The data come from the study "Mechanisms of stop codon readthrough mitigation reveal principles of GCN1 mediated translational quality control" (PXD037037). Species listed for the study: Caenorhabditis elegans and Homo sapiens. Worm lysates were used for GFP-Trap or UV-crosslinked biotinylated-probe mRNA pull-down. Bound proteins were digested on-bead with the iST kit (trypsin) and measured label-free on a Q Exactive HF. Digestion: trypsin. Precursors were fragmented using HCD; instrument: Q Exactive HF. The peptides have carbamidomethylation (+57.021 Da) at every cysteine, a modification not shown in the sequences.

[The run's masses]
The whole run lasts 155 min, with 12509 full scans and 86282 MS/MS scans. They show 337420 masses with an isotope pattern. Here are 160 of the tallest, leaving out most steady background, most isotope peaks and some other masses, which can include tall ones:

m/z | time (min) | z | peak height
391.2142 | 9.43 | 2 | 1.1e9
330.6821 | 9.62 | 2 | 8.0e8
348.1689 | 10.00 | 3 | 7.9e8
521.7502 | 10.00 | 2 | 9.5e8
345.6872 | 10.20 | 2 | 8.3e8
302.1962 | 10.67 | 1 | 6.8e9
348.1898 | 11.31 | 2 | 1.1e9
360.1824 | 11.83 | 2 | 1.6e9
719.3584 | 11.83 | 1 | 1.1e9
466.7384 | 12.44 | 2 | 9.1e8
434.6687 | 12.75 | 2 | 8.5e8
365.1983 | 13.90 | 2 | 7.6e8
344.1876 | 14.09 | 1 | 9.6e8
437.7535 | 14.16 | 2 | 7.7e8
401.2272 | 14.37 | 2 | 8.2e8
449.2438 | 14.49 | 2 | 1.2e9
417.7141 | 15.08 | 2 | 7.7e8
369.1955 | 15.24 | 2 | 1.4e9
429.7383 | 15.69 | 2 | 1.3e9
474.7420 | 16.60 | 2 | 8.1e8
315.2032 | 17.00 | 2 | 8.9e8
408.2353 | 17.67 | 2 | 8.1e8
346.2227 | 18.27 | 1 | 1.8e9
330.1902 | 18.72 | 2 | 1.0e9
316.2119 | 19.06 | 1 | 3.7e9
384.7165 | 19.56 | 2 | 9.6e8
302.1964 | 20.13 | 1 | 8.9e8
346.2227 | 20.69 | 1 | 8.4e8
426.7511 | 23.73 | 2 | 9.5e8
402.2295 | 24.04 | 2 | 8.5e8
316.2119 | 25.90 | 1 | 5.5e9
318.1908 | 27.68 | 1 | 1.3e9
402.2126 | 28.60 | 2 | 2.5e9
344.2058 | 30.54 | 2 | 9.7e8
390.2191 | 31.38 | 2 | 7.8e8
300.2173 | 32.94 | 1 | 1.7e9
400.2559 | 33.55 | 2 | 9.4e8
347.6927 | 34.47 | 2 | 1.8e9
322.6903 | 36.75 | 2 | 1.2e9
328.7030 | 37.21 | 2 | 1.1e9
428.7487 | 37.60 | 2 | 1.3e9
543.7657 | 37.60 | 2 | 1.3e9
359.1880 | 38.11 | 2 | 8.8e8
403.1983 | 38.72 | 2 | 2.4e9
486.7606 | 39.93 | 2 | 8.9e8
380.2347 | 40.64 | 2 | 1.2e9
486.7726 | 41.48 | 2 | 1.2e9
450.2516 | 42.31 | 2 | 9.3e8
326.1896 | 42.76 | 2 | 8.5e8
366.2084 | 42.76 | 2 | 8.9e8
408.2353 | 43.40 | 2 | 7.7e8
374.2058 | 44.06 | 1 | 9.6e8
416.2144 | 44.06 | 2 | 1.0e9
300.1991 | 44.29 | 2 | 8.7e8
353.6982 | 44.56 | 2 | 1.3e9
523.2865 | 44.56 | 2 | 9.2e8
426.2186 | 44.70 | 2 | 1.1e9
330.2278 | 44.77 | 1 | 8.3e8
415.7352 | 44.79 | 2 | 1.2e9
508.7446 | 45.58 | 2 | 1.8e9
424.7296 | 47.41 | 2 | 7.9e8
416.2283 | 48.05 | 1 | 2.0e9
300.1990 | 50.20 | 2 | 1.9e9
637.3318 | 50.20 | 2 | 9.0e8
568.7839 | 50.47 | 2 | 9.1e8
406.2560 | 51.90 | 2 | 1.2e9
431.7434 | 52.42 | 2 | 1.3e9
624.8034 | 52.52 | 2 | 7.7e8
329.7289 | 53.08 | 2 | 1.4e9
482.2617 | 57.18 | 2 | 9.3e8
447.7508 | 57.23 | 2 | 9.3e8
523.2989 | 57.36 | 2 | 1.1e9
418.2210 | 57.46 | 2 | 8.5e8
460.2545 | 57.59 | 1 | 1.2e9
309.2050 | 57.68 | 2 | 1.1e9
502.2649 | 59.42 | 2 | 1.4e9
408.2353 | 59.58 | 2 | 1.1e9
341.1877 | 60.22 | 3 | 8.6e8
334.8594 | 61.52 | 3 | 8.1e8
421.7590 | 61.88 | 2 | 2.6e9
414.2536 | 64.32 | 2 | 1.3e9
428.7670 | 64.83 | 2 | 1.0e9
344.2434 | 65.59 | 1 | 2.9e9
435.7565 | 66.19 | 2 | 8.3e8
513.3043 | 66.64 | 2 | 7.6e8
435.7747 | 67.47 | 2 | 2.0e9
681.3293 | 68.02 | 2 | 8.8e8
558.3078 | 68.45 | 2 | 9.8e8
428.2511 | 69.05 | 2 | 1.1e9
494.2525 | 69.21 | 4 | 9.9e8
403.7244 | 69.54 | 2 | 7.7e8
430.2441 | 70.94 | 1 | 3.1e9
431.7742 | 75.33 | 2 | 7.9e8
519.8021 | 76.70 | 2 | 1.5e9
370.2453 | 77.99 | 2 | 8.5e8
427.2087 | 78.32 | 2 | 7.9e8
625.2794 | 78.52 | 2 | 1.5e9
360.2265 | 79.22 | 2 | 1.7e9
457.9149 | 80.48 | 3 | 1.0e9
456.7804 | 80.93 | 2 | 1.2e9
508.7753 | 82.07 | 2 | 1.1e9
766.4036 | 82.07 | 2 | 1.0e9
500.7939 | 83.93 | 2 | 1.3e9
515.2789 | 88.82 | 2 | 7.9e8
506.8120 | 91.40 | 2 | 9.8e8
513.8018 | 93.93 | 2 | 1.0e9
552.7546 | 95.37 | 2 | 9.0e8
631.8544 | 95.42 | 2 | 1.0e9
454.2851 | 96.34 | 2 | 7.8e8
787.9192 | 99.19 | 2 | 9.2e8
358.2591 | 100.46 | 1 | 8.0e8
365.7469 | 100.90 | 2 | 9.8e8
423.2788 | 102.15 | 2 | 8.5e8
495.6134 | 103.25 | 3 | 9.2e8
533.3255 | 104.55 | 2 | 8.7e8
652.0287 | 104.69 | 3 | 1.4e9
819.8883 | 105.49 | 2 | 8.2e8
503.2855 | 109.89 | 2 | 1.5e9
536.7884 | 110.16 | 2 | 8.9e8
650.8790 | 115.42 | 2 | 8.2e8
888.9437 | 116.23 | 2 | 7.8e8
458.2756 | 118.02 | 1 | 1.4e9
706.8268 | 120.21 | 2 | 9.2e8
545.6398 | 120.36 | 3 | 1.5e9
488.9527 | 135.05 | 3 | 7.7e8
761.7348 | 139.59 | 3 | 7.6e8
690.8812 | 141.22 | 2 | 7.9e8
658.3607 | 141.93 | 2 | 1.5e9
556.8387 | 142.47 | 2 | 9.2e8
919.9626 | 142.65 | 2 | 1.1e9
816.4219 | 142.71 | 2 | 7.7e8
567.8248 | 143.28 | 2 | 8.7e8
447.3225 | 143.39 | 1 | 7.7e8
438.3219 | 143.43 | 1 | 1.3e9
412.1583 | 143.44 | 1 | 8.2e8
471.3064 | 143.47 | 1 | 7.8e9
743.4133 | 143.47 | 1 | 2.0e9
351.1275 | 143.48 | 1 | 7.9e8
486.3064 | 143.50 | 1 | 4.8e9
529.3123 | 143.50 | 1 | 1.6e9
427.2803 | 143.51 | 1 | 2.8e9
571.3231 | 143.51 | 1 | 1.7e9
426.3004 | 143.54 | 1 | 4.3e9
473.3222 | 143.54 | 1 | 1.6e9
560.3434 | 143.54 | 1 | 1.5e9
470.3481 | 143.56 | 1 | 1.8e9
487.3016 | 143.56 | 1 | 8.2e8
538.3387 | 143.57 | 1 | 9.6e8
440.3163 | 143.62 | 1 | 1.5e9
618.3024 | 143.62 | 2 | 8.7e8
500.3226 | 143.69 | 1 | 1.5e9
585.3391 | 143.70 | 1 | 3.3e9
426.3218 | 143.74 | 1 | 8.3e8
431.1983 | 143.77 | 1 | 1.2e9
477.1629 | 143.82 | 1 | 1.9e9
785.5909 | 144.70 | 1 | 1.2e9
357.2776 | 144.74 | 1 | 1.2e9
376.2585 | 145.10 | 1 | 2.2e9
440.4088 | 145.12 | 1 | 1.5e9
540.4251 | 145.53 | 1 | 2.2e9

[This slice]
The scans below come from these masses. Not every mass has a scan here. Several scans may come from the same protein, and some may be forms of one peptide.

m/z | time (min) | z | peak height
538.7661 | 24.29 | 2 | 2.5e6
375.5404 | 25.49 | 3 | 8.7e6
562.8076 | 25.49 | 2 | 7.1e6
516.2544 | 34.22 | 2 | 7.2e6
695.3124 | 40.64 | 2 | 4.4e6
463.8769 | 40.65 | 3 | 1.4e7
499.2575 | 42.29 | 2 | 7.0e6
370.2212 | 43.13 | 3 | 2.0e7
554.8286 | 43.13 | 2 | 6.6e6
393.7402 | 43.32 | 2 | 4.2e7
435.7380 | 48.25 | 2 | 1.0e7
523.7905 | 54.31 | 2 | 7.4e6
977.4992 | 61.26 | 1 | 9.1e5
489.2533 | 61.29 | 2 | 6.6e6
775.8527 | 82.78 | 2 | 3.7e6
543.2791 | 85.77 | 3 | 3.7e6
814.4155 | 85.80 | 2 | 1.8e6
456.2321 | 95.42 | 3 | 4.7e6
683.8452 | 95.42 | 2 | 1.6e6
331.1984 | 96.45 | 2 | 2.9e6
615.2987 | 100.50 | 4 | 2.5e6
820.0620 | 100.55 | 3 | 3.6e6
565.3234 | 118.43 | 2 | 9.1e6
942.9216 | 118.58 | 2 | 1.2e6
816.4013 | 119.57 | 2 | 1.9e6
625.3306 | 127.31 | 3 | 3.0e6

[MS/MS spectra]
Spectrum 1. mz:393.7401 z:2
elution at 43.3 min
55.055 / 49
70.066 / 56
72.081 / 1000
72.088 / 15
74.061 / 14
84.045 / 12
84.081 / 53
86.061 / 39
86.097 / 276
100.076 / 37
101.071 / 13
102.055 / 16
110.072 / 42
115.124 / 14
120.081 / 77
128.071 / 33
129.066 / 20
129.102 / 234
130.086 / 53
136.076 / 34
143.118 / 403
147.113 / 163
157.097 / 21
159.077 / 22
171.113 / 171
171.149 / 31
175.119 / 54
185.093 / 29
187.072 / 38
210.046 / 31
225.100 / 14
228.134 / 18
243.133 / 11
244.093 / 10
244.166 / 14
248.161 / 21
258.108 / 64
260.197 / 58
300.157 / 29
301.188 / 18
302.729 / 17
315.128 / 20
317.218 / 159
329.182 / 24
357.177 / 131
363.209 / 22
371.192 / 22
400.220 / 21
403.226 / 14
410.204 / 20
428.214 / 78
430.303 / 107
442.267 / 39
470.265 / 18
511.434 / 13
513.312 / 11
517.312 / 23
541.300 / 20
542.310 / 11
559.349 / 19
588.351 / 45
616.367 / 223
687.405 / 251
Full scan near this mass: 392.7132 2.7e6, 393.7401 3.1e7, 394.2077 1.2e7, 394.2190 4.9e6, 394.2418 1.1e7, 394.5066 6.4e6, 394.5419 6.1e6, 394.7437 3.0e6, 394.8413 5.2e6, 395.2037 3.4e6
Matches: {"VAGEIGIK": "99%"}
Source protein: formate--tetrahydrofolate ligase (CELE_K07E3.4, Q21284)
Interpreted peaks: 147.113 = y1, 260.197 = y2, 317.218 = y3, 430.303 = y4, 559.349 = y5, 616.367 = y6, 687.405 = y7, 171.113 = b2, 228.134 = b3, 357.177 = b4, 470.265 = b5, 129.102 = y1-H2O, 130.086 = y1-NH3, 143.118 = a2, 329.182 = a4, 442.267 = a5, 101.071 = internal AG-CO, 129.066 = internal AG, 159.077 = internal GE-CO, 187.072 = internal GE, 243.133 = internal EI, 258.108 = internal AGE, 300.157 = internal GEI, 371.192 = internal AGEI, 72.081 = immonium V, 84.045 = immonium E-H2O, 84.081 = immonium K-NH3, 86.097 = immonium L/I, 102.055 = immonium E

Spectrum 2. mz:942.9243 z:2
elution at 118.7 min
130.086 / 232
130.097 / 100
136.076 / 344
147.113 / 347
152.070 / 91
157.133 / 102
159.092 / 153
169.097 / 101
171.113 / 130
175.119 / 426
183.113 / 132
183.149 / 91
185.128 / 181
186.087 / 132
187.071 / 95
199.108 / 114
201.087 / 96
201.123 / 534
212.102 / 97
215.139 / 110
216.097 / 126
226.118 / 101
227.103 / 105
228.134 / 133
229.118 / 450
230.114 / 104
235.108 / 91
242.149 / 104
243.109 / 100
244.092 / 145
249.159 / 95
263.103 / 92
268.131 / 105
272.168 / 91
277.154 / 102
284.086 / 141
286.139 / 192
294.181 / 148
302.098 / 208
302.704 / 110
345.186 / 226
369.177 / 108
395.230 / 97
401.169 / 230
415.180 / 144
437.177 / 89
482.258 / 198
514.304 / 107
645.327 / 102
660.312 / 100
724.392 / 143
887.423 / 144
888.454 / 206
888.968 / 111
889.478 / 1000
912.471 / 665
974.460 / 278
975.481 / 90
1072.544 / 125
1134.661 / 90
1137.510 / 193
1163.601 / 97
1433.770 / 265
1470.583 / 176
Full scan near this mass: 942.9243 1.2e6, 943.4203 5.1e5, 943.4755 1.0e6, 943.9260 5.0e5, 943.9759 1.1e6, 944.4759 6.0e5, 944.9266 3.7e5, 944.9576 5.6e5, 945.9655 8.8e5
Matches: unidentified

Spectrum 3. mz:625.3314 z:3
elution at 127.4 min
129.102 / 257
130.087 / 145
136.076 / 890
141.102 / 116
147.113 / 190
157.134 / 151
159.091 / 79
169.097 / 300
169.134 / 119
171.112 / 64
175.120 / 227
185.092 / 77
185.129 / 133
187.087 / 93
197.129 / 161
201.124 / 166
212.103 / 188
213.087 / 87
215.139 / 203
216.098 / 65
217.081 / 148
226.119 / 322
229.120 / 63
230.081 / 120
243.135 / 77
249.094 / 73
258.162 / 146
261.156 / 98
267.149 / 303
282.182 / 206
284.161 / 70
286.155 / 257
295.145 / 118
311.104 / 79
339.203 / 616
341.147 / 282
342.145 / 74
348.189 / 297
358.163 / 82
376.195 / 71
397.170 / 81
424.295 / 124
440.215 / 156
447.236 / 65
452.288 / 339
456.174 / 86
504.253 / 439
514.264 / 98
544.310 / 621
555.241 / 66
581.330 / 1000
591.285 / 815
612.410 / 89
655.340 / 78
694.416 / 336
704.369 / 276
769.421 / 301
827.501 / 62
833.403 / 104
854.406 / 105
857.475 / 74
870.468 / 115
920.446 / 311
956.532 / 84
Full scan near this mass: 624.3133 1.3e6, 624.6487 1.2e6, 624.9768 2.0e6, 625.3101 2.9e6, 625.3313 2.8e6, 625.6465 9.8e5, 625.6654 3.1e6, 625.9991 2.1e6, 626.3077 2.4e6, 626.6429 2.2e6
Matches: unidentified
Some peaks fit a peptide that may have been co-isolated: VWLDPNEVSEISGANSR, charge 3, m/z 624.98; its peaks: 175.120 = y1, 286.155 = b2, 376.195 = y3, 504.253 = y5, 514.264 = b4, 591.285 = y6, 704.369 = y7, 854.406 = b7, 920.446 = y9

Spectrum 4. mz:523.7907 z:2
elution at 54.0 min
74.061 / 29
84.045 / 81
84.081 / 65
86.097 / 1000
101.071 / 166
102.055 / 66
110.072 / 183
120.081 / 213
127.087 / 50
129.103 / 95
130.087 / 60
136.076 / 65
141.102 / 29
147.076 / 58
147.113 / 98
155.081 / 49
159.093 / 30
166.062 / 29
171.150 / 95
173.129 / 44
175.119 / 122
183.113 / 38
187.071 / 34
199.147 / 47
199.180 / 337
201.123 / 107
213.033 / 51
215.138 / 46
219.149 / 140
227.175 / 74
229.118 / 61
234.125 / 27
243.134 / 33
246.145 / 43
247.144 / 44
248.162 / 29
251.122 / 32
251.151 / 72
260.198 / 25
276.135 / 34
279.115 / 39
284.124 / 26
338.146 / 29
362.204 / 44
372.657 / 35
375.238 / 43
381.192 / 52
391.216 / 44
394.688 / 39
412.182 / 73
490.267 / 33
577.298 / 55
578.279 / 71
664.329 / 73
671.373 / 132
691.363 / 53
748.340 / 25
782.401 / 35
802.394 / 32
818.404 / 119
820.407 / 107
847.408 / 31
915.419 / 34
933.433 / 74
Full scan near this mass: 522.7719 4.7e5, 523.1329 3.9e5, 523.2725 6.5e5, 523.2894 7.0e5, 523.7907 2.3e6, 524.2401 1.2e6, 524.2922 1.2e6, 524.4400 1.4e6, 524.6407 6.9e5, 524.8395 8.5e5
Matches: {"IIELSENTK": "99%"}
Source protein: 26S proteasome non-ATPase regulatory subunit 5 (CELE_F35G12.12, Q20058)
Interpreted peaks: 147.113 = y1, 248.162 = y2, 362.204 = y3, 578.279 = y5, 691.363 = y6, 820.407 = y7, 227.175 = b2, 129.103 = y1-H2O, 130.087 = y1-NH3, 802.394 = y7-H2O, 782.401 = b7-NH3, 199.180 = a2, 74.061 = immonium T, 84.045 = immonium E-H2O, 84.081 = immonium K-NH3, 86.097 = immonium L/I, 102.055 = immonium E

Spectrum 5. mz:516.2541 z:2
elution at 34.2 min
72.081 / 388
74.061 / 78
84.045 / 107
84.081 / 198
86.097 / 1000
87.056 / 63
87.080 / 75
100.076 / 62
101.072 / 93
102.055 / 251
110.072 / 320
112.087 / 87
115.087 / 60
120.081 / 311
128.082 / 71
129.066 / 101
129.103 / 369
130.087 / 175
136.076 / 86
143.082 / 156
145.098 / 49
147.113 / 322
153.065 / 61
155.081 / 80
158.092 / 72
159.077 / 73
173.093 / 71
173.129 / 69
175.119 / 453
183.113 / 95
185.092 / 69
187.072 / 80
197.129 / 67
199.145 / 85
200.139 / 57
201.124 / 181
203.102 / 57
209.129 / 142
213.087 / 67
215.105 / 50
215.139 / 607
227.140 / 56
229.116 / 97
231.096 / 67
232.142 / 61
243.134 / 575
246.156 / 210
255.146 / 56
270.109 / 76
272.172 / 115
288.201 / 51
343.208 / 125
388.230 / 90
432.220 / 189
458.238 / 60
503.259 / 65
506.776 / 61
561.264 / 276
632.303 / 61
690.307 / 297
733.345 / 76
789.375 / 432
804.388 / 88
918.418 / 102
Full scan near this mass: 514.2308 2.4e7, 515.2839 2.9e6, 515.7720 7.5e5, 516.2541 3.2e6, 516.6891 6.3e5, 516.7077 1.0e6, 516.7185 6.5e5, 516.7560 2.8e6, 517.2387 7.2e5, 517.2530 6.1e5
Matches: {"LEVEEGEAR": "99%"}
Source protein: Coiled-coil domain-containing protein (CELE_Y73E7A.1, Q9GUM1)
Interpreted peaks: 175.119 = y1, 246.156 = y2, 432.220 = y4, 561.264 = y5, 690.307 = y6, 789.375 = y7, 918.418 = y8, 243.134 = b2, 158.092 = y1-NH3, 215.139 = a2, 159.077 = internal EG-CO, 187.072 = internal EG, 72.081 = immonium V, 84.045 = immonium E-H2O, 86.097 = immonium L/I, 102.055 = immonium E, 112.087 = immonium R-NH3

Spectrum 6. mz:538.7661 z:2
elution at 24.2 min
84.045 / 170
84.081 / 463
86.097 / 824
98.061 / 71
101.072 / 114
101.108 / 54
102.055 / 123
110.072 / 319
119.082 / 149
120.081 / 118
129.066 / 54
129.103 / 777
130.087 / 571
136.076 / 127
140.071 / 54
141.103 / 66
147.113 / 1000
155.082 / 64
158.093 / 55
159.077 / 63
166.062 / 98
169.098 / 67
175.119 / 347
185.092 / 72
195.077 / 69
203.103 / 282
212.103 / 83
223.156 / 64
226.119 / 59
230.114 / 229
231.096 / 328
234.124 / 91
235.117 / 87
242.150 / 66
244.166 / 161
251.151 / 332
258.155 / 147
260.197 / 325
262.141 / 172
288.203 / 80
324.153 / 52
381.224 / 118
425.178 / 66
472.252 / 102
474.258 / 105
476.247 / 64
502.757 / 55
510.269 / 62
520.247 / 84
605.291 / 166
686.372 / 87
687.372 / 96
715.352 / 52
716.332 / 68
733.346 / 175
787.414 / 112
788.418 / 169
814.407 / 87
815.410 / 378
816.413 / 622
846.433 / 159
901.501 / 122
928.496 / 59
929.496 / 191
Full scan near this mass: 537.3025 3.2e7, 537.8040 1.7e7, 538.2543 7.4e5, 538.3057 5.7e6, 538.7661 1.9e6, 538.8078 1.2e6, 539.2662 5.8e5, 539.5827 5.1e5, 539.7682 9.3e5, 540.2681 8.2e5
Matches: {"TEIQEETAR": "99%"}
Source protein: Spindle assembly abnormal protein 5 (sas-5, Q20010)
Interpreted peaks: 175.119 = y1, 476.247 = y4, 605.291 = y5, 733.346 = y6, 846.433 = y7, 231.096 = b2, 158.093 = y1-NH3, 230.114 = y4-NH3²⁺, 203.103 = a2, 84.045 = immonium E-H2O, 86.097 = immonium L/I, 101.072 = immonium Q, 102.055 = immonium E

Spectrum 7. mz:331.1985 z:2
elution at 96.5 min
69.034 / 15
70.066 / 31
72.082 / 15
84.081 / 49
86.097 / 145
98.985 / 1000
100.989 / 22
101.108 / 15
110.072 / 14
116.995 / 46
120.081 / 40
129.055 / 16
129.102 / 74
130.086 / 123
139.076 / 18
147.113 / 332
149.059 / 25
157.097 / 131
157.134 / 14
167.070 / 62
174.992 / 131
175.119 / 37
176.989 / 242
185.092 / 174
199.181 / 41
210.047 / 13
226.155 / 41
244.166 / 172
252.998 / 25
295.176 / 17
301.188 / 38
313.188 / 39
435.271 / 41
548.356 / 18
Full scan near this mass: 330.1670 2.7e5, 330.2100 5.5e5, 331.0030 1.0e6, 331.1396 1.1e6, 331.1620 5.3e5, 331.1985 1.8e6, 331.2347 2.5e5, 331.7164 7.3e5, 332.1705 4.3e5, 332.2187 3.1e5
Matches: none found

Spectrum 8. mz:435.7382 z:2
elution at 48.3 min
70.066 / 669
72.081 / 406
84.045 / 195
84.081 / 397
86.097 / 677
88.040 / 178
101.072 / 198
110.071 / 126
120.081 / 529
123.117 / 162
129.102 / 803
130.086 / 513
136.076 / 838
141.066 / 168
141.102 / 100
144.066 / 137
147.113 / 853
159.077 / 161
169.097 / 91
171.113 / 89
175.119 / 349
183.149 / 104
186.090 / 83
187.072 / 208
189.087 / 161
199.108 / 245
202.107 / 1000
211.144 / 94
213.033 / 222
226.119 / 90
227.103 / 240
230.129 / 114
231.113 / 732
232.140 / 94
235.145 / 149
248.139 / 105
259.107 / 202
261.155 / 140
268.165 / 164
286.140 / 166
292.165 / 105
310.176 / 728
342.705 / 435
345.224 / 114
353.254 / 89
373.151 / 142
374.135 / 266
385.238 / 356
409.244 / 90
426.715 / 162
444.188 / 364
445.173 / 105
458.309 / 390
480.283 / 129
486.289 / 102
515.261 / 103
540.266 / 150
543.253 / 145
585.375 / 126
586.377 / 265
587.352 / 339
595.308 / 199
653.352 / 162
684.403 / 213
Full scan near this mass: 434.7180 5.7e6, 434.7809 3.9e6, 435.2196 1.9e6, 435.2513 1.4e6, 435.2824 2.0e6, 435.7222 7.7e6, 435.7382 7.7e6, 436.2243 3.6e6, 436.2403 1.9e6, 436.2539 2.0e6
Matches: {"ADPELIGR": "99%"}
Source protein: 26S proteasome non-ATPase regulatory subunit 5 (CELE_F35G12.12, Q20058)
Interpreted peaks: 175.119 = y1, 232.140 = y2, 345.224 = y3, 458.309 = y4, 587.352 = y5, 684.403 = y6, 342.705 = y6²⁺, 187.072 = b2, 159.077 = a2, 70.066 = immonium P, 84.045 = immonium E-H2O, 86.097 = immonium L/I, 88.040 = immonium D

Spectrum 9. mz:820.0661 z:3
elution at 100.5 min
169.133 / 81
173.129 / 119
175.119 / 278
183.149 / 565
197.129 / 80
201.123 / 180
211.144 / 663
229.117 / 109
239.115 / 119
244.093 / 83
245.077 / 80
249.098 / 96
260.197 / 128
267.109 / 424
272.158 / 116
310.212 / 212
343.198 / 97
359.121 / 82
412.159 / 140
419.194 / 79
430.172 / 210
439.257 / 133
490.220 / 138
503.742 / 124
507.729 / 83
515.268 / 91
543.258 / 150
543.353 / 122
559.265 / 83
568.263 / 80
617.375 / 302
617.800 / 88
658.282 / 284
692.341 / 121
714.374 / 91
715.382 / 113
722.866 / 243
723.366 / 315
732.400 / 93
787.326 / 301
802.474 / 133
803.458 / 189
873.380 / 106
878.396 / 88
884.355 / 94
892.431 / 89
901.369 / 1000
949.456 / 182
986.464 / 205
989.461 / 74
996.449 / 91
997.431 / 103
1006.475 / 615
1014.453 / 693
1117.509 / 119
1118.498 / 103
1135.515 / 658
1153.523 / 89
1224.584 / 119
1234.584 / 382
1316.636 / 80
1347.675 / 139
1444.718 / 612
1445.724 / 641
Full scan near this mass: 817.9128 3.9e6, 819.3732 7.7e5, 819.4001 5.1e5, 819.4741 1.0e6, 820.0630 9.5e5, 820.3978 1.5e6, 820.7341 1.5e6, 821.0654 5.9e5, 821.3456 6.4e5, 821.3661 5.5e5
Matches: {"HEYLDENIPLVEGGCDSNLRK": "99%"}
Source protein: formate--tetrahydrofolate ligase (CELE_K07E3.4, Q21284)
Interpreted peaks: 617.375 = y5, 732.400 = y6, 892.431 = y7, 949.456 = y8, 1006.475 = y9, 503.742 = y9²⁺, 1135.515 = y10, 568.263 = y10²⁺, 1234.584 = y11, 617.800 = y11²⁺, 1347.675 = y12, 1444.718 = y13, 722.866 = y13²⁺, 267.109 = b2, 430.172 = b3, 543.258 = b4, 658.282 = b5, 787.326 = b6, 901.369 = b7, 1014.453 = b8, 507.729 = b8²⁺, 1224.584 = b10, 715.382 = y6-NH3, 1117.509 = y10-H2O, 1118.498 = y10-NH3, 249.098 = b2-H2O, 412.159 = b3-H2O, 996.449 = b8-H2O, 997.431 = b8-NH3, 239.115 = a2, 873.380 = a7, 986.464 = a8, 183.149 = internal IP-CO, 201.123 = internal LD-CO, 211.144 = internal IP, 229.117 = internal LD, 244.093 = internal EN, 245.077 = internal DE, 310.212 = internal PLV, 359.121 = internal DEN, 439.257 = internal PLVE, 723.366 = y13²⁺ isotope, 1445.724 = y13 isotope

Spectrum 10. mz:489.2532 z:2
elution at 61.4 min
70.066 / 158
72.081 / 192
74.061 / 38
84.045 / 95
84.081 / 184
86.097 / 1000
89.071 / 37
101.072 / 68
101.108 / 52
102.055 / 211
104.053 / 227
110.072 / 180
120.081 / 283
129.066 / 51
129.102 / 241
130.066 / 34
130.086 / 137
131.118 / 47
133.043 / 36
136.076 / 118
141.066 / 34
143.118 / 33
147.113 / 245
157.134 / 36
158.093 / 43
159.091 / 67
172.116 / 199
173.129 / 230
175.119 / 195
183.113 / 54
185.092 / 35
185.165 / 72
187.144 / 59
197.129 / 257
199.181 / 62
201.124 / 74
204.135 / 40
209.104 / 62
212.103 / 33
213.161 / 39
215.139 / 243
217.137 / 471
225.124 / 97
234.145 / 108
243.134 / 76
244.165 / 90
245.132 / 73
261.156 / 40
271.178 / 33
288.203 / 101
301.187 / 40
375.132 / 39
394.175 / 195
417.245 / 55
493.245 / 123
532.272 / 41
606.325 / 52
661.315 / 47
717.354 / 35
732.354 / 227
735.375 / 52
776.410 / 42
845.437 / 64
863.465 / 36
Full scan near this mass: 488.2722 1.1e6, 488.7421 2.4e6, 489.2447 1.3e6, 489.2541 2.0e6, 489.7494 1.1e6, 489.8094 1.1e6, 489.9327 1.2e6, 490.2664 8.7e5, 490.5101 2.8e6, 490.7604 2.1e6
Matches: {"ELELVCSK": "99%"}
Source protein: formate--tetrahydrofolate ligase (CELE_K07E3.4, Q21284)
Interpreted peaks: 147.113 = y1, 234.145 = y2, 394.175 = y3, 493.245 = y4, 606.325 = y5, 735.375 = y6, 243.134 = b2, 129.102 = y1-H2O, 130.086 = y1-NH3, 717.354 = y6-H2O, 225.124 = b2-H2O, 102.055 = a1, 215.139 = a2, 72.081 = immonium V, 84.045 = immonium E-H2O, 84.081 = immonium K-NH3, 86.097 = immonium L/I, 101.108 = immonium K, 133.043 = immonium C(cam)

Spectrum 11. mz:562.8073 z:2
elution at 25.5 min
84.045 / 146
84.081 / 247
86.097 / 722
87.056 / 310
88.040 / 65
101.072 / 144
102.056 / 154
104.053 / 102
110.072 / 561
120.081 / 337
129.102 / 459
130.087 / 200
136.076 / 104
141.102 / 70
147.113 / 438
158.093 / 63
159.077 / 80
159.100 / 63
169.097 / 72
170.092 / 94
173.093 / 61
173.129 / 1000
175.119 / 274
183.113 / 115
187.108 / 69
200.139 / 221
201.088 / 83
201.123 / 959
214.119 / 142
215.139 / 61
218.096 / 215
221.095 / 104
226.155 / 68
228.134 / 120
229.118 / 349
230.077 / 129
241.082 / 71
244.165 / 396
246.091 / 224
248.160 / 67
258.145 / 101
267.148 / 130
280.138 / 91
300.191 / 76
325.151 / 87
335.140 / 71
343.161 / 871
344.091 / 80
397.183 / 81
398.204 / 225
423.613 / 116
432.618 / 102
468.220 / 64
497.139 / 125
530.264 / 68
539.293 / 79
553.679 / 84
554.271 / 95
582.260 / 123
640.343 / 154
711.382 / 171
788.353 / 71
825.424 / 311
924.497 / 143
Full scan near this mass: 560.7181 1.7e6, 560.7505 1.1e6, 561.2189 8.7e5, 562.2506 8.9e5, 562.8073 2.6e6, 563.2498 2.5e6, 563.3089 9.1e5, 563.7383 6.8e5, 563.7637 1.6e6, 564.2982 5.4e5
Matches: {"SLVNATTGHPK": "99%"}
Source protein: formate--tetrahydrofolate ligase (CELE_K07E3.4, Q21284)
Interpreted peaks: 147.113 = y1, 244.165 = y2, 539.293 = y5, 640.343 = y6, 711.382 = y7, 825.424 = y8, 924.497 = y9, 201.123 = b2, 300.191 = b3, 129.102 = y1-H2O, 130.087 = y1-NH3, 226.155 = y2-H2O, 183.113 = b2-H2O, 173.129 = a2, 159.077 = internal TG, 173.093 = internal AT, 214.119 = internal VN, 397.183 = internal TTGH, 84.081 = immonium K-NH3, 86.097 = immonium L/I, 87.056 = immonium N, 110.072 = immonium H

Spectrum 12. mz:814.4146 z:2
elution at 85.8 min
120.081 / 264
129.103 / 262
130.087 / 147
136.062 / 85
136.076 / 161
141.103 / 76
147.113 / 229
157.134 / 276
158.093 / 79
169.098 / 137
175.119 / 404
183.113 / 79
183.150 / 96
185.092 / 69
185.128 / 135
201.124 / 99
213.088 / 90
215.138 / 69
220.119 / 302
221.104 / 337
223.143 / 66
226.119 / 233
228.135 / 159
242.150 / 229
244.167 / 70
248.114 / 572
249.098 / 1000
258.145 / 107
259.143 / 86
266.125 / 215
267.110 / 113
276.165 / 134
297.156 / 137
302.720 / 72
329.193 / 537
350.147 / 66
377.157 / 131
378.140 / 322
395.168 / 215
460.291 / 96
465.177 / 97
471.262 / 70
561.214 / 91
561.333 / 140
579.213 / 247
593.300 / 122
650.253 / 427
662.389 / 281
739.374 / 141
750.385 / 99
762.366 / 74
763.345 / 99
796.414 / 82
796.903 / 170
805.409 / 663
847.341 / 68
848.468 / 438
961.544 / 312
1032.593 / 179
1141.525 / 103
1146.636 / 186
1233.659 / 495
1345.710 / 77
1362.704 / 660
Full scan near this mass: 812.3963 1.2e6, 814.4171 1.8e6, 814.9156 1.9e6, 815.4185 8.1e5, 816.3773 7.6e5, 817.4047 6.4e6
Matches: {"QHESNALWTTAITR": "99%"}
Source protein: Tnp_DDE_dom domain-containing protein (CELE_F26E4.2, O18686)
Interpreted peaks: 175.119 = y1, 276.165 = y2, 460.291 = y4, 561.333 = y5, 662.389 = y6, 848.468 = y7, 961.544 = y8, 1032.593 = y9, 1146.636 = y10, 1233.659 = y11, 1362.704 = y12, 750.385 = y13²⁺, 266.125 = b2, 395.168 = b3, 158.093 = y1-NH3, 259.143 = y2-NH3, 248.114 = b2-H2O, 249.098 = b2-NH3, 377.157 = b3-H2O, 378.140 = b3-NH3, 465.177 = b4-NH3, 579.213 = b5-NH3, 650.253 = b6-NH3, 762.366 = b7-H2O, 763.345 = b7-NH3, 805.409 = precursor-H2O²⁺, 157.134 = internal AL-CO, 185.128 = internal AL, 215.138 = internal IT, 267.110 = internal HE

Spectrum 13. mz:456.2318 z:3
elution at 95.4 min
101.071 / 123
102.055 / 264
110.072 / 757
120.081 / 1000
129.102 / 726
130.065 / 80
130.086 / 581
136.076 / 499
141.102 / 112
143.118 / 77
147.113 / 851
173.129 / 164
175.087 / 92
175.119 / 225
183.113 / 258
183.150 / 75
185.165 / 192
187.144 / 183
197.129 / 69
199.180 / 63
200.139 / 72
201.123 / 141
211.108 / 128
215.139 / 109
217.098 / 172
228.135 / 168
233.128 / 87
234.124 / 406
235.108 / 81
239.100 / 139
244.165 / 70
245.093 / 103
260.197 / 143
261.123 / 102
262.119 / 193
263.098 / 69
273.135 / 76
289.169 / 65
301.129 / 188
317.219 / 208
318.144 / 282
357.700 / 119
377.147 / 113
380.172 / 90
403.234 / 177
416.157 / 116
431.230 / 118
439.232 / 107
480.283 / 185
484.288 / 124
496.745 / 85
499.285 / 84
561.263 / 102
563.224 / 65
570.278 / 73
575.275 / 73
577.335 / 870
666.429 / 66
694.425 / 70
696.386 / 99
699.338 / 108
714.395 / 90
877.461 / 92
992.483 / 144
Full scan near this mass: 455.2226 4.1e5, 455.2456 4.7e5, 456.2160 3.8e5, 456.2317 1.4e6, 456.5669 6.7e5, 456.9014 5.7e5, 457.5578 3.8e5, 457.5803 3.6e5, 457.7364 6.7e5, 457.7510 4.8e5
Matches: {"INFDYHPYGIK": "99%"}
Source protein: GILT-like protein ZK669.3 (ZK669.3, Q23570)
Interpreted peaks: 147.113 = y1, 260.197 = y2, 317.219 = y3, 480.283 = y4, 577.335 = y5, 289.169 = y5²⁺, 714.395 = y6, 357.700 = y6²⁺, 877.461 = y7, 439.232 = y7²⁺, 992.483 = y8, 496.745 = y8²⁺, 570.278 = y9²⁺, 228.135 = b2, 129.102 = y1-H2O, 130.086 = y1-NH3, 211.108 = b2-NH3, 200.139 = a2, 233.128 = internal PY-CO, 234.124 = internal NF-CO, 261.123 = internal PY, 262.119 = internal NF, 273.135 = internal YH-CO, 301.129 = internal YH, 318.144 = internal PYG, 377.147 = internal NFD, 416.157 = internal DYH, 431.230 = internal PYGI, 563.224 = internal FDYH, 110.072 = immonium H, 120.081 = immonium F, 136.076 = immonium Y

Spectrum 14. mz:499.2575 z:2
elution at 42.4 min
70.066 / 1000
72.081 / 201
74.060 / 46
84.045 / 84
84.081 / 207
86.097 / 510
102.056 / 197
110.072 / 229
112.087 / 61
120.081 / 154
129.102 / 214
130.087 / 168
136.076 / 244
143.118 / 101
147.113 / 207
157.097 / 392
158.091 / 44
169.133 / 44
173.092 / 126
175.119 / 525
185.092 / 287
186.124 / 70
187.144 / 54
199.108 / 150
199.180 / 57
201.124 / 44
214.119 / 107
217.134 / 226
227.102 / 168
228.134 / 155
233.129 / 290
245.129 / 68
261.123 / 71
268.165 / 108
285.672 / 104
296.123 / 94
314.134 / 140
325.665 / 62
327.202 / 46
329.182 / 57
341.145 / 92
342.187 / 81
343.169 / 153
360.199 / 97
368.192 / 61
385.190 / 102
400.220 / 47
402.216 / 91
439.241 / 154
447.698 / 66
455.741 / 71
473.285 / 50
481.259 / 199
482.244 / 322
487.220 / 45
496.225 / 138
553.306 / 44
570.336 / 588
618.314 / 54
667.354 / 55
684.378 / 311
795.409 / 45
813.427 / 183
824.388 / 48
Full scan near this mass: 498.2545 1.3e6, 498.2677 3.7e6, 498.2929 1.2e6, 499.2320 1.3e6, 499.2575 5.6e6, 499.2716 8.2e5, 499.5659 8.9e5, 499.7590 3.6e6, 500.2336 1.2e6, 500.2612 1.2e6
Matches: {"SPENPLNAR": "99%"}
Source protein: Coiled-coil domain-containing protein (CELE_Y73E7A.1, Q9GUM1)
Interpreted peaks: 175.119 = y1, 360.199 = y3, 473.285 = y4, 570.336 = y5, 285.672 = y5²⁺, 684.378 = y6, 813.427 = y7, 455.741 = y8²⁺, 185.092 = b2, 314.134 = b3, 158.091 = y1-NH3, 342.187 = y3-H2O, 343.169 = y3-NH3, 553.306 = y5-NH3, 667.354 = y6-NH3, 795.409 = y7-H2O, 296.123 = b3-H2O, 157.097 = a2, 199.108 = internal PE-CO, 227.102 = internal PE, 228.134 = internal LN, 341.145 = internal PEN, 70.066 = immonium P, 84.045 = immonium E-H2O, 86.097 = immonium L/I, 102.056 = immonium E, 112.087 = immonium R-NH3

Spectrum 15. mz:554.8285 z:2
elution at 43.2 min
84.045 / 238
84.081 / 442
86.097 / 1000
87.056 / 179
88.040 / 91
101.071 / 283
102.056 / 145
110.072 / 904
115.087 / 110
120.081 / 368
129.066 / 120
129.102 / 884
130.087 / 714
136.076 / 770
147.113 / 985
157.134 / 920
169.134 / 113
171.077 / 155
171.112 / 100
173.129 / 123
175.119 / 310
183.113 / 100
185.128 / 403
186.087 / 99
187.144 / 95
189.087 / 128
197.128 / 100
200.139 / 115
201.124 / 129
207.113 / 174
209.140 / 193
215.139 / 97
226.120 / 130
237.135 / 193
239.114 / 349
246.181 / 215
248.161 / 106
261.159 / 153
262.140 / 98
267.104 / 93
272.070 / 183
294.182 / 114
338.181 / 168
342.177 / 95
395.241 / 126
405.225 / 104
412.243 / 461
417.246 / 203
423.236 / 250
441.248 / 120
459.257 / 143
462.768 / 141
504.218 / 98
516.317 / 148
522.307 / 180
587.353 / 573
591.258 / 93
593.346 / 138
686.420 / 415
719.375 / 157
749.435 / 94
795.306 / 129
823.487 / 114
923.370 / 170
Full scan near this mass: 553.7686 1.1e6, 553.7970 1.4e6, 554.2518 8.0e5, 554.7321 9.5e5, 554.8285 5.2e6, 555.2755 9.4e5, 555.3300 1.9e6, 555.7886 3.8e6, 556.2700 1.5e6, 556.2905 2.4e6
Matches: {"ALTHVAVGNVK": "99%"}
Source protein: 26S proteasome non-ATPase regulatory subunit 5 (CELE_F35G12.12, Q20058)
Interpreted peaks: 147.113 = y1, 246.181 = y2, 417.246 = y4, 516.317 = y5, 587.353 = y6, 294.182 = y6²⁺, 686.420 = y7, 823.487 = y8, 412.243 = y8²⁺, 462.768 = y9²⁺, 185.128 = b2, 423.236 = b4, 522.307 = b5, 593.346 = b6, 749.435 = b8, 129.102 = y1-H2O, 130.087 = y1-NH3, 405.225 = b4-H2O, 157.134 = a2, 395.241 = a4, 171.112 = internal VA, 187.144 = internal LT-CO, 197.128 = internal LT-H2O, 209.140 = internal HV-CO, 215.139 = internal LT, 237.135 = internal HV, 239.114 = internal TH, 338.181 = internal THV, 342.177 = internal AVGN, 84.081 = immonium K-NH3, 86.097 = immonium L/I, 87.056 = immonium N, 110.072 = immonium H

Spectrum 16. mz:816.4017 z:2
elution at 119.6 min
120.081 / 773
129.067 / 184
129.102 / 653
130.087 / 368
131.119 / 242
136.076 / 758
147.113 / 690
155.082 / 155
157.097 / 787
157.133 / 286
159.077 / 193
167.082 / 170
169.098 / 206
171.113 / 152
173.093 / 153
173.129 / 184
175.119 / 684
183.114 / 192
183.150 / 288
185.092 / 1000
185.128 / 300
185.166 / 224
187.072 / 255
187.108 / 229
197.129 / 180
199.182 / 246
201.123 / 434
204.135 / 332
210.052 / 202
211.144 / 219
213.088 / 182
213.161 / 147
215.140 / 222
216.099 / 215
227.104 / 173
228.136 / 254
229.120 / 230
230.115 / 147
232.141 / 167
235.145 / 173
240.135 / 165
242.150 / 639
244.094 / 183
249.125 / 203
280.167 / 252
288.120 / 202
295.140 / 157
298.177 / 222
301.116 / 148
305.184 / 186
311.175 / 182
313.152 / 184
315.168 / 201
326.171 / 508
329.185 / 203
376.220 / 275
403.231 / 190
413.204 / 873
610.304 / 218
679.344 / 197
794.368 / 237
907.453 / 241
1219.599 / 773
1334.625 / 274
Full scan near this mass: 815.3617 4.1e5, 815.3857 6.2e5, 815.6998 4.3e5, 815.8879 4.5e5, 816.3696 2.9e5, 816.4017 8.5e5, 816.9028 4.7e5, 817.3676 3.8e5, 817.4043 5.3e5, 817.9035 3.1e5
Matches: {"SPIDPSQLDEFAQGK": "99%"}
Source protein: Tnp_DDE_dom domain-containing protein (CELE_F26E4.2, O18686)
Interpreted peaks: 147.113 = y1, 204.135 = y2, 403.231 = y4, 679.344 = y6, 794.368 = y7, 907.453 = y8, 1219.599 = y11, 610.304 = y11²⁺, 1334.625 = y12, 185.092 = b2, 298.177 = b3, 413.204 = b4, 129.102 = y1-H2O, 130.087 = y1-NH3, 187.108 = y2-NH3, 315.168 = y3-NH3, 167.082 = b2-H2O, 280.167 = b3-H2O, 157.097 = a2, 183.150 = internal PI-CO, 201.123 = internal ID-CO, 211.144 = internal PI, 213.088 = internal DP, 216.099 = internal SQ, 229.120 = internal ID, 242.150 = internal QL, 295.140 = internal PSQ-H2O, 313.152 = internal PSQ, 326.171 = internal PID, 329.185 = internal SQL, 120.081 = immonium F

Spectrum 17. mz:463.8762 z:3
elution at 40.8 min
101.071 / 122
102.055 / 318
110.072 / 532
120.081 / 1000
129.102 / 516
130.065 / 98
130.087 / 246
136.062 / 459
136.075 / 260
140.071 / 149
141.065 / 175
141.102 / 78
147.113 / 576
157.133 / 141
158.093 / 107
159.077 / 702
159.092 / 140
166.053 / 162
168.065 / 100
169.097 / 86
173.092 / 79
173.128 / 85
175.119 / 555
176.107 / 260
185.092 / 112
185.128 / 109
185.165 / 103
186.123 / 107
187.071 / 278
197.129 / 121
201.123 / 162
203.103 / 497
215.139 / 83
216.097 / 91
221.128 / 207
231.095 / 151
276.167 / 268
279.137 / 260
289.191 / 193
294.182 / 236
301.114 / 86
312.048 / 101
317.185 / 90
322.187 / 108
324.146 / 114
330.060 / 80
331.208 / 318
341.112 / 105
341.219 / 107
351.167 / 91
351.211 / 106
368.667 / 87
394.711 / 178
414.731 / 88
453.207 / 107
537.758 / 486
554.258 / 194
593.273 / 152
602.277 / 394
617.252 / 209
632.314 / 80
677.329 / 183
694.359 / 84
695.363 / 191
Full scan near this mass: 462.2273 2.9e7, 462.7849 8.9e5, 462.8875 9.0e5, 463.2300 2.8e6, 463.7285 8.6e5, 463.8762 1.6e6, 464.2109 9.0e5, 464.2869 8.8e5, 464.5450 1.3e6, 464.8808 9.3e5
Matches: {"DAEGNDRWDGVR": "99%"}
Source protein: Lysophospholipid acyltransferase 5 (mboa-6, O01925)
Interpreted peaks: 175.119 = y1, 331.208 = y3, 632.314 = y5, 394.711 = y6²⁺, 537.758 = y9²⁺, 602.277 = y10²⁺, 187.071 = b2, 158.093 = y1-NH3, 593.273 = y10-H2O²⁺, 159.077 = a2, 301.114 = internal EGN, 102.055 = immonium E, 159.092 = immonium W

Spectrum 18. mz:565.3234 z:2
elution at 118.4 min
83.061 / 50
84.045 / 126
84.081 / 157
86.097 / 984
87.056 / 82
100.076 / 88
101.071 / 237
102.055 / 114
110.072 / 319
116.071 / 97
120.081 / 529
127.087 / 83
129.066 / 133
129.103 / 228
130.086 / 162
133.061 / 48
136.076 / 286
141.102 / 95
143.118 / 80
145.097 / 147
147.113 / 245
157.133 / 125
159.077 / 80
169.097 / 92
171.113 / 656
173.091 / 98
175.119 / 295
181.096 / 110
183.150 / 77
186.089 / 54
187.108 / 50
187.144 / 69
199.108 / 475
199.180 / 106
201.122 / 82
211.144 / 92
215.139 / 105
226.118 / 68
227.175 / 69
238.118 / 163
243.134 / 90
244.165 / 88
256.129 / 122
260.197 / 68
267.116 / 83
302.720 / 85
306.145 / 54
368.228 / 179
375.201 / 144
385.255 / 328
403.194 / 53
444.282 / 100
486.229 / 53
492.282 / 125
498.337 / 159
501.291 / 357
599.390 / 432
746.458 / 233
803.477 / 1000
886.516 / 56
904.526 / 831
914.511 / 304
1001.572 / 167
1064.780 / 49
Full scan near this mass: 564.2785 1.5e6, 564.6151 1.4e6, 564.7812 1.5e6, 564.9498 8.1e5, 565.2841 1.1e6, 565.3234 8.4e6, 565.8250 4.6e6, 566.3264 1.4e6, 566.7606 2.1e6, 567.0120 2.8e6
Matches: {"GAPTGFTLPIR": "99%"}
Source protein: formate--tetrahydrofolate ligase (CELE_K07E3.4, Q21284)
Interpreted peaks: 175.119 = y1, 385.255 = y3, 498.337 = y4, 599.390 = y5, 746.458 = y6, 803.477 = y7, 904.526 = y8, 1001.572 = y9, 501.291 = y9²⁺, 129.066 = b2, 226.118 = b3, 368.228 = y3-NH3, 886.516 = y8-H2O, 492.282 = y9-H2O²⁺, 101.071 = a2, 141.102 = internal AP-CO, 159.077 = internal TG, 169.097 = internal AP, 171.113 = internal PT-CO, 181.096 = internal PT-H2O, 183.150 = internal LP-CO, 187.144 = internal TL-CO, 199.108 = internal PT, 211.144 = internal LP, 215.139 = internal TL, 238.118 = internal PTG-H2O, 256.129 = internal PTG, 306.145 = internal TGF, 403.194 = internal PTGF, 86.097 = immonium L/I, 120.081 = immonium F

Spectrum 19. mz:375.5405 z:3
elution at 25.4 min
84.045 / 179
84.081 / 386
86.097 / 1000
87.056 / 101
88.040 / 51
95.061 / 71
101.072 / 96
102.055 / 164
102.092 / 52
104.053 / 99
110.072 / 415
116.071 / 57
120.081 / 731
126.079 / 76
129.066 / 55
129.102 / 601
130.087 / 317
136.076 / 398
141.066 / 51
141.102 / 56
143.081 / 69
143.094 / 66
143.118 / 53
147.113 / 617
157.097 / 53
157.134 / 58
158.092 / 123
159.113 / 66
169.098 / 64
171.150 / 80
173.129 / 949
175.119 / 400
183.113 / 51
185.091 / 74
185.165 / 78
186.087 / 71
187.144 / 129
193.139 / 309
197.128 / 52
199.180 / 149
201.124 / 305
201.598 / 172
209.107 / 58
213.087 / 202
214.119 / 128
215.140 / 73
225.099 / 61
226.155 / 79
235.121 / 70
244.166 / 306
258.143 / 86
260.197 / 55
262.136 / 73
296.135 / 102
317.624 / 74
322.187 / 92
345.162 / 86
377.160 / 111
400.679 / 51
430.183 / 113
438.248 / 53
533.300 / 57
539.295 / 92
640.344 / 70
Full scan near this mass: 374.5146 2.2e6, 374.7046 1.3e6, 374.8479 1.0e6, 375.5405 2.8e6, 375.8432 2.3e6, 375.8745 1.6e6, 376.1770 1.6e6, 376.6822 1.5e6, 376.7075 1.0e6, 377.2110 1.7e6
Same neutral mass as scan 11, at another charge and at about the same time. The peaks in common include that scan's b2, y1, y2, y5 and y6.
Matches: {"SLVNATTGHPK": "99%"}
Source protein: formate--tetrahydrofolate ligase (CELE_K07E3.4, Q21284)
Interpreted peaks: 147.113 = y1, 244.166 = y2, 438.248 = y4, 539.295 = y5, 640.344 = y6, 201.124 = b2, 129.102 = y1-H2O, 130.087 = y1-NH3, 226.155 = y2-H2O, 183.113 = b2-H2O, 173.129 = a2, 296.135 = internal TGH, 84.081 = immonium K-NH3, 86.097 = immonium L/I, 87.056 = immonium N, 110.072 = immonium H

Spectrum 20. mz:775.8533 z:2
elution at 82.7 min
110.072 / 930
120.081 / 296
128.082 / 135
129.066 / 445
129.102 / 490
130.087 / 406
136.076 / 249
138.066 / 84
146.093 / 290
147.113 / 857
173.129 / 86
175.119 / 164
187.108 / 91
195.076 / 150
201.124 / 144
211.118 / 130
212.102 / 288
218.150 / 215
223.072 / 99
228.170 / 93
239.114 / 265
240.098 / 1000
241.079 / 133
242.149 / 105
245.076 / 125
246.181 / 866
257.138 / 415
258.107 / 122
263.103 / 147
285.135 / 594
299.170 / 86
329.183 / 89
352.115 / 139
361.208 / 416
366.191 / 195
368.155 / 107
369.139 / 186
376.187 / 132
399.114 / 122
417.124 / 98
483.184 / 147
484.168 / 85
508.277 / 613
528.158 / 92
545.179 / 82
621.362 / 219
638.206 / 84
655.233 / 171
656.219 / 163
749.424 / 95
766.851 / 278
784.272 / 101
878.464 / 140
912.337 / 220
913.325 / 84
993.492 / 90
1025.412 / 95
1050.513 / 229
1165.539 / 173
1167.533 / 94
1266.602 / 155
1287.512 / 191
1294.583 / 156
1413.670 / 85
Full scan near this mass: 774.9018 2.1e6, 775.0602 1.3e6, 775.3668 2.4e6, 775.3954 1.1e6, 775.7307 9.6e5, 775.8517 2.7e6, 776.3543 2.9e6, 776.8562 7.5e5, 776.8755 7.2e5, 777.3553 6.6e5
Matches: {"QQEDGDEQIFDVK": "99%"}
Source protein: Tnp_DDE_dom domain-containing protein (CELE_F26E4.2, O18686)
Interpreted peaks: 147.113 = y1, 246.181 = y2, 361.208 = y3, 508.277 = y4, 621.362 = y5, 749.424 = y6, 878.464 = y7, 993.492 = y8, 1050.513 = y9, 1165.539 = y10, 1294.583 = y11, 129.102 = y1-H2O, 130.087 = y1-NH3, 228.170 = y2-H2O, 239.114 = b2-H2O, 240.098 = b2-NH3, 368.155 = b3-H2O, 369.139 = b3-NH3, 483.184 = b4-H2O, 484.168 = b4-NH3, 655.233 = b6-H2O, 656.219 = b6-NH3, 784.272 = b7-H2O, 912.337 = b8-H2O, 913.325 = b8-NH3, 1025.412 = b9-H2O, 1287.512 = b11-H2O, 766.851 = precursor-H2O²⁺, 242.149 = internal QI, 245.076 = internal ED, 258.107 = internal QE, 263.103 = internal FD, 376.187 = internal IFD, 417.124 = internal EDGD, 120.081 = immonium F

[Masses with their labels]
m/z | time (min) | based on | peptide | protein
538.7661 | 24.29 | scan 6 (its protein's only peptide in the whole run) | TEIQEETAR | sas-5 (rests on one peptide)
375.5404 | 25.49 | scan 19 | SLVNATTGHPK | formate--tetrahydrofolate ligase (Q21284)
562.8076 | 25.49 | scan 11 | SLVNATTGHPK | formate--tetrahydrofolate ligase (Q21284)
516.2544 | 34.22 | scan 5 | LEVEEGEAR | Coiled-coil domain-containing protein (Q9GUM1)
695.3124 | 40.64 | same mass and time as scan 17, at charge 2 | DAEGNDRWDGVR | mboa-6
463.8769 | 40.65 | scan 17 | DAEGNDRWDGVR | mboa-6
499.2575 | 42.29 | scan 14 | SPENPLNAR | Coiled-coil domain-containing protein (Q9GUM1)
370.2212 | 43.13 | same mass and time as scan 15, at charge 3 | ALTHVAVGNVK | 26S proteasome non-ATPase regulatory subunit 5 (Q20058)
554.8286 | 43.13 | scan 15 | ALTHVAVGNVK | 26S proteasome non-ATPase regulatory subunit 5 (Q20058)
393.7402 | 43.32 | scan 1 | VAGEIGIK | formate--tetrahydrofolate ligase (Q21284)
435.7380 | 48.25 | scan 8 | ADPELIGR | 26S proteasome non-ATPase regulatory subunit 5 (Q20058)
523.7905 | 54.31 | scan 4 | IIELSENTK | 26S proteasome non-ATPase regulatory subunit 5 (Q20058)
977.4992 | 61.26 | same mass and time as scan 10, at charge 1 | ELELVCSK | formate--tetrahydrofolate ligase (Q21284)
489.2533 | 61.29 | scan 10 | ELELVCSK | formate--tetrahydrofolate ligase (Q21284)
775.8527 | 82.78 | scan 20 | QQEDGDEQIFDVK | Tnp_DDE_dom domain-containing protein (O18686)
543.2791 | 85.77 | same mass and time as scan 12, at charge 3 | QHESNALWTTAITR | Tnp_DDE_dom domain-containing protein (O18686)
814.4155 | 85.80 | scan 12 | QHESNALWTTAITR | Tnp_DDE_dom domain-containing protein (O18686)
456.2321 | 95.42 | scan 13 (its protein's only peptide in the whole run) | INFDYHPYGIK | ZK669.3 (rests on one peptide)
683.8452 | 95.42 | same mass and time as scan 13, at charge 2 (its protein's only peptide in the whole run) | INFDYHPYGIK | ZK669.3 (rests on one peptide)
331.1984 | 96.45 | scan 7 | not assigned | -
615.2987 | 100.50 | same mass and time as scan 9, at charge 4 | HEYLDENIPLVEGGCDSNLRK | formate--tetrahydrofolate ligase (Q21284)
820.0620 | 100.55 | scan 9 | HEYLDENIPLVEGGCDSNLRK | formate--tetrahydrofolate ligase (Q21284)
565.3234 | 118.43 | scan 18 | GAPTGFTLPIR | formate--tetrahydrofolate ligase (Q21284)
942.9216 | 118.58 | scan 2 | not assigned | -
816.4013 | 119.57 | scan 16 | SPIDPSQLDEFAQGK | Tnp_DDE_dom domain-containing protein (O18686)
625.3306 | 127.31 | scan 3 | not assigned | -

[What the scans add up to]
- Scans 1, 9, 10, 11, 18 and 19: 5 peptides of formate--tetrahydrofolate ligase (CELE_K07E3.4, Q21284). These scans cover residues 35-42, 424-444, 470-477, 505-515 and 584-594 of its 640 residues.
- Scans 4, 8 and 15: 3 peptides of 26S proteasome non-ATPase regulatory subunit 5 (CELE_F35G12.12, Q20058). These scans cover residues 380-390, 449-457 and 464-471 of its 491 residues.
- Scans 5 and 14: 2 peptides of Coiled-coil domain-containing protein (CELE_Y73E7A.1, Q9GUM1). These scans cover residues 138-146 and 209-217 of its 223 residues.
- Scans 12, 16 and 20: 3 peptides of Tnp_DDE_dom domain-containing protein (CELE_F26E4.2, O18686). These scans cover residues 7-34 and 57-70 of its 137 residues.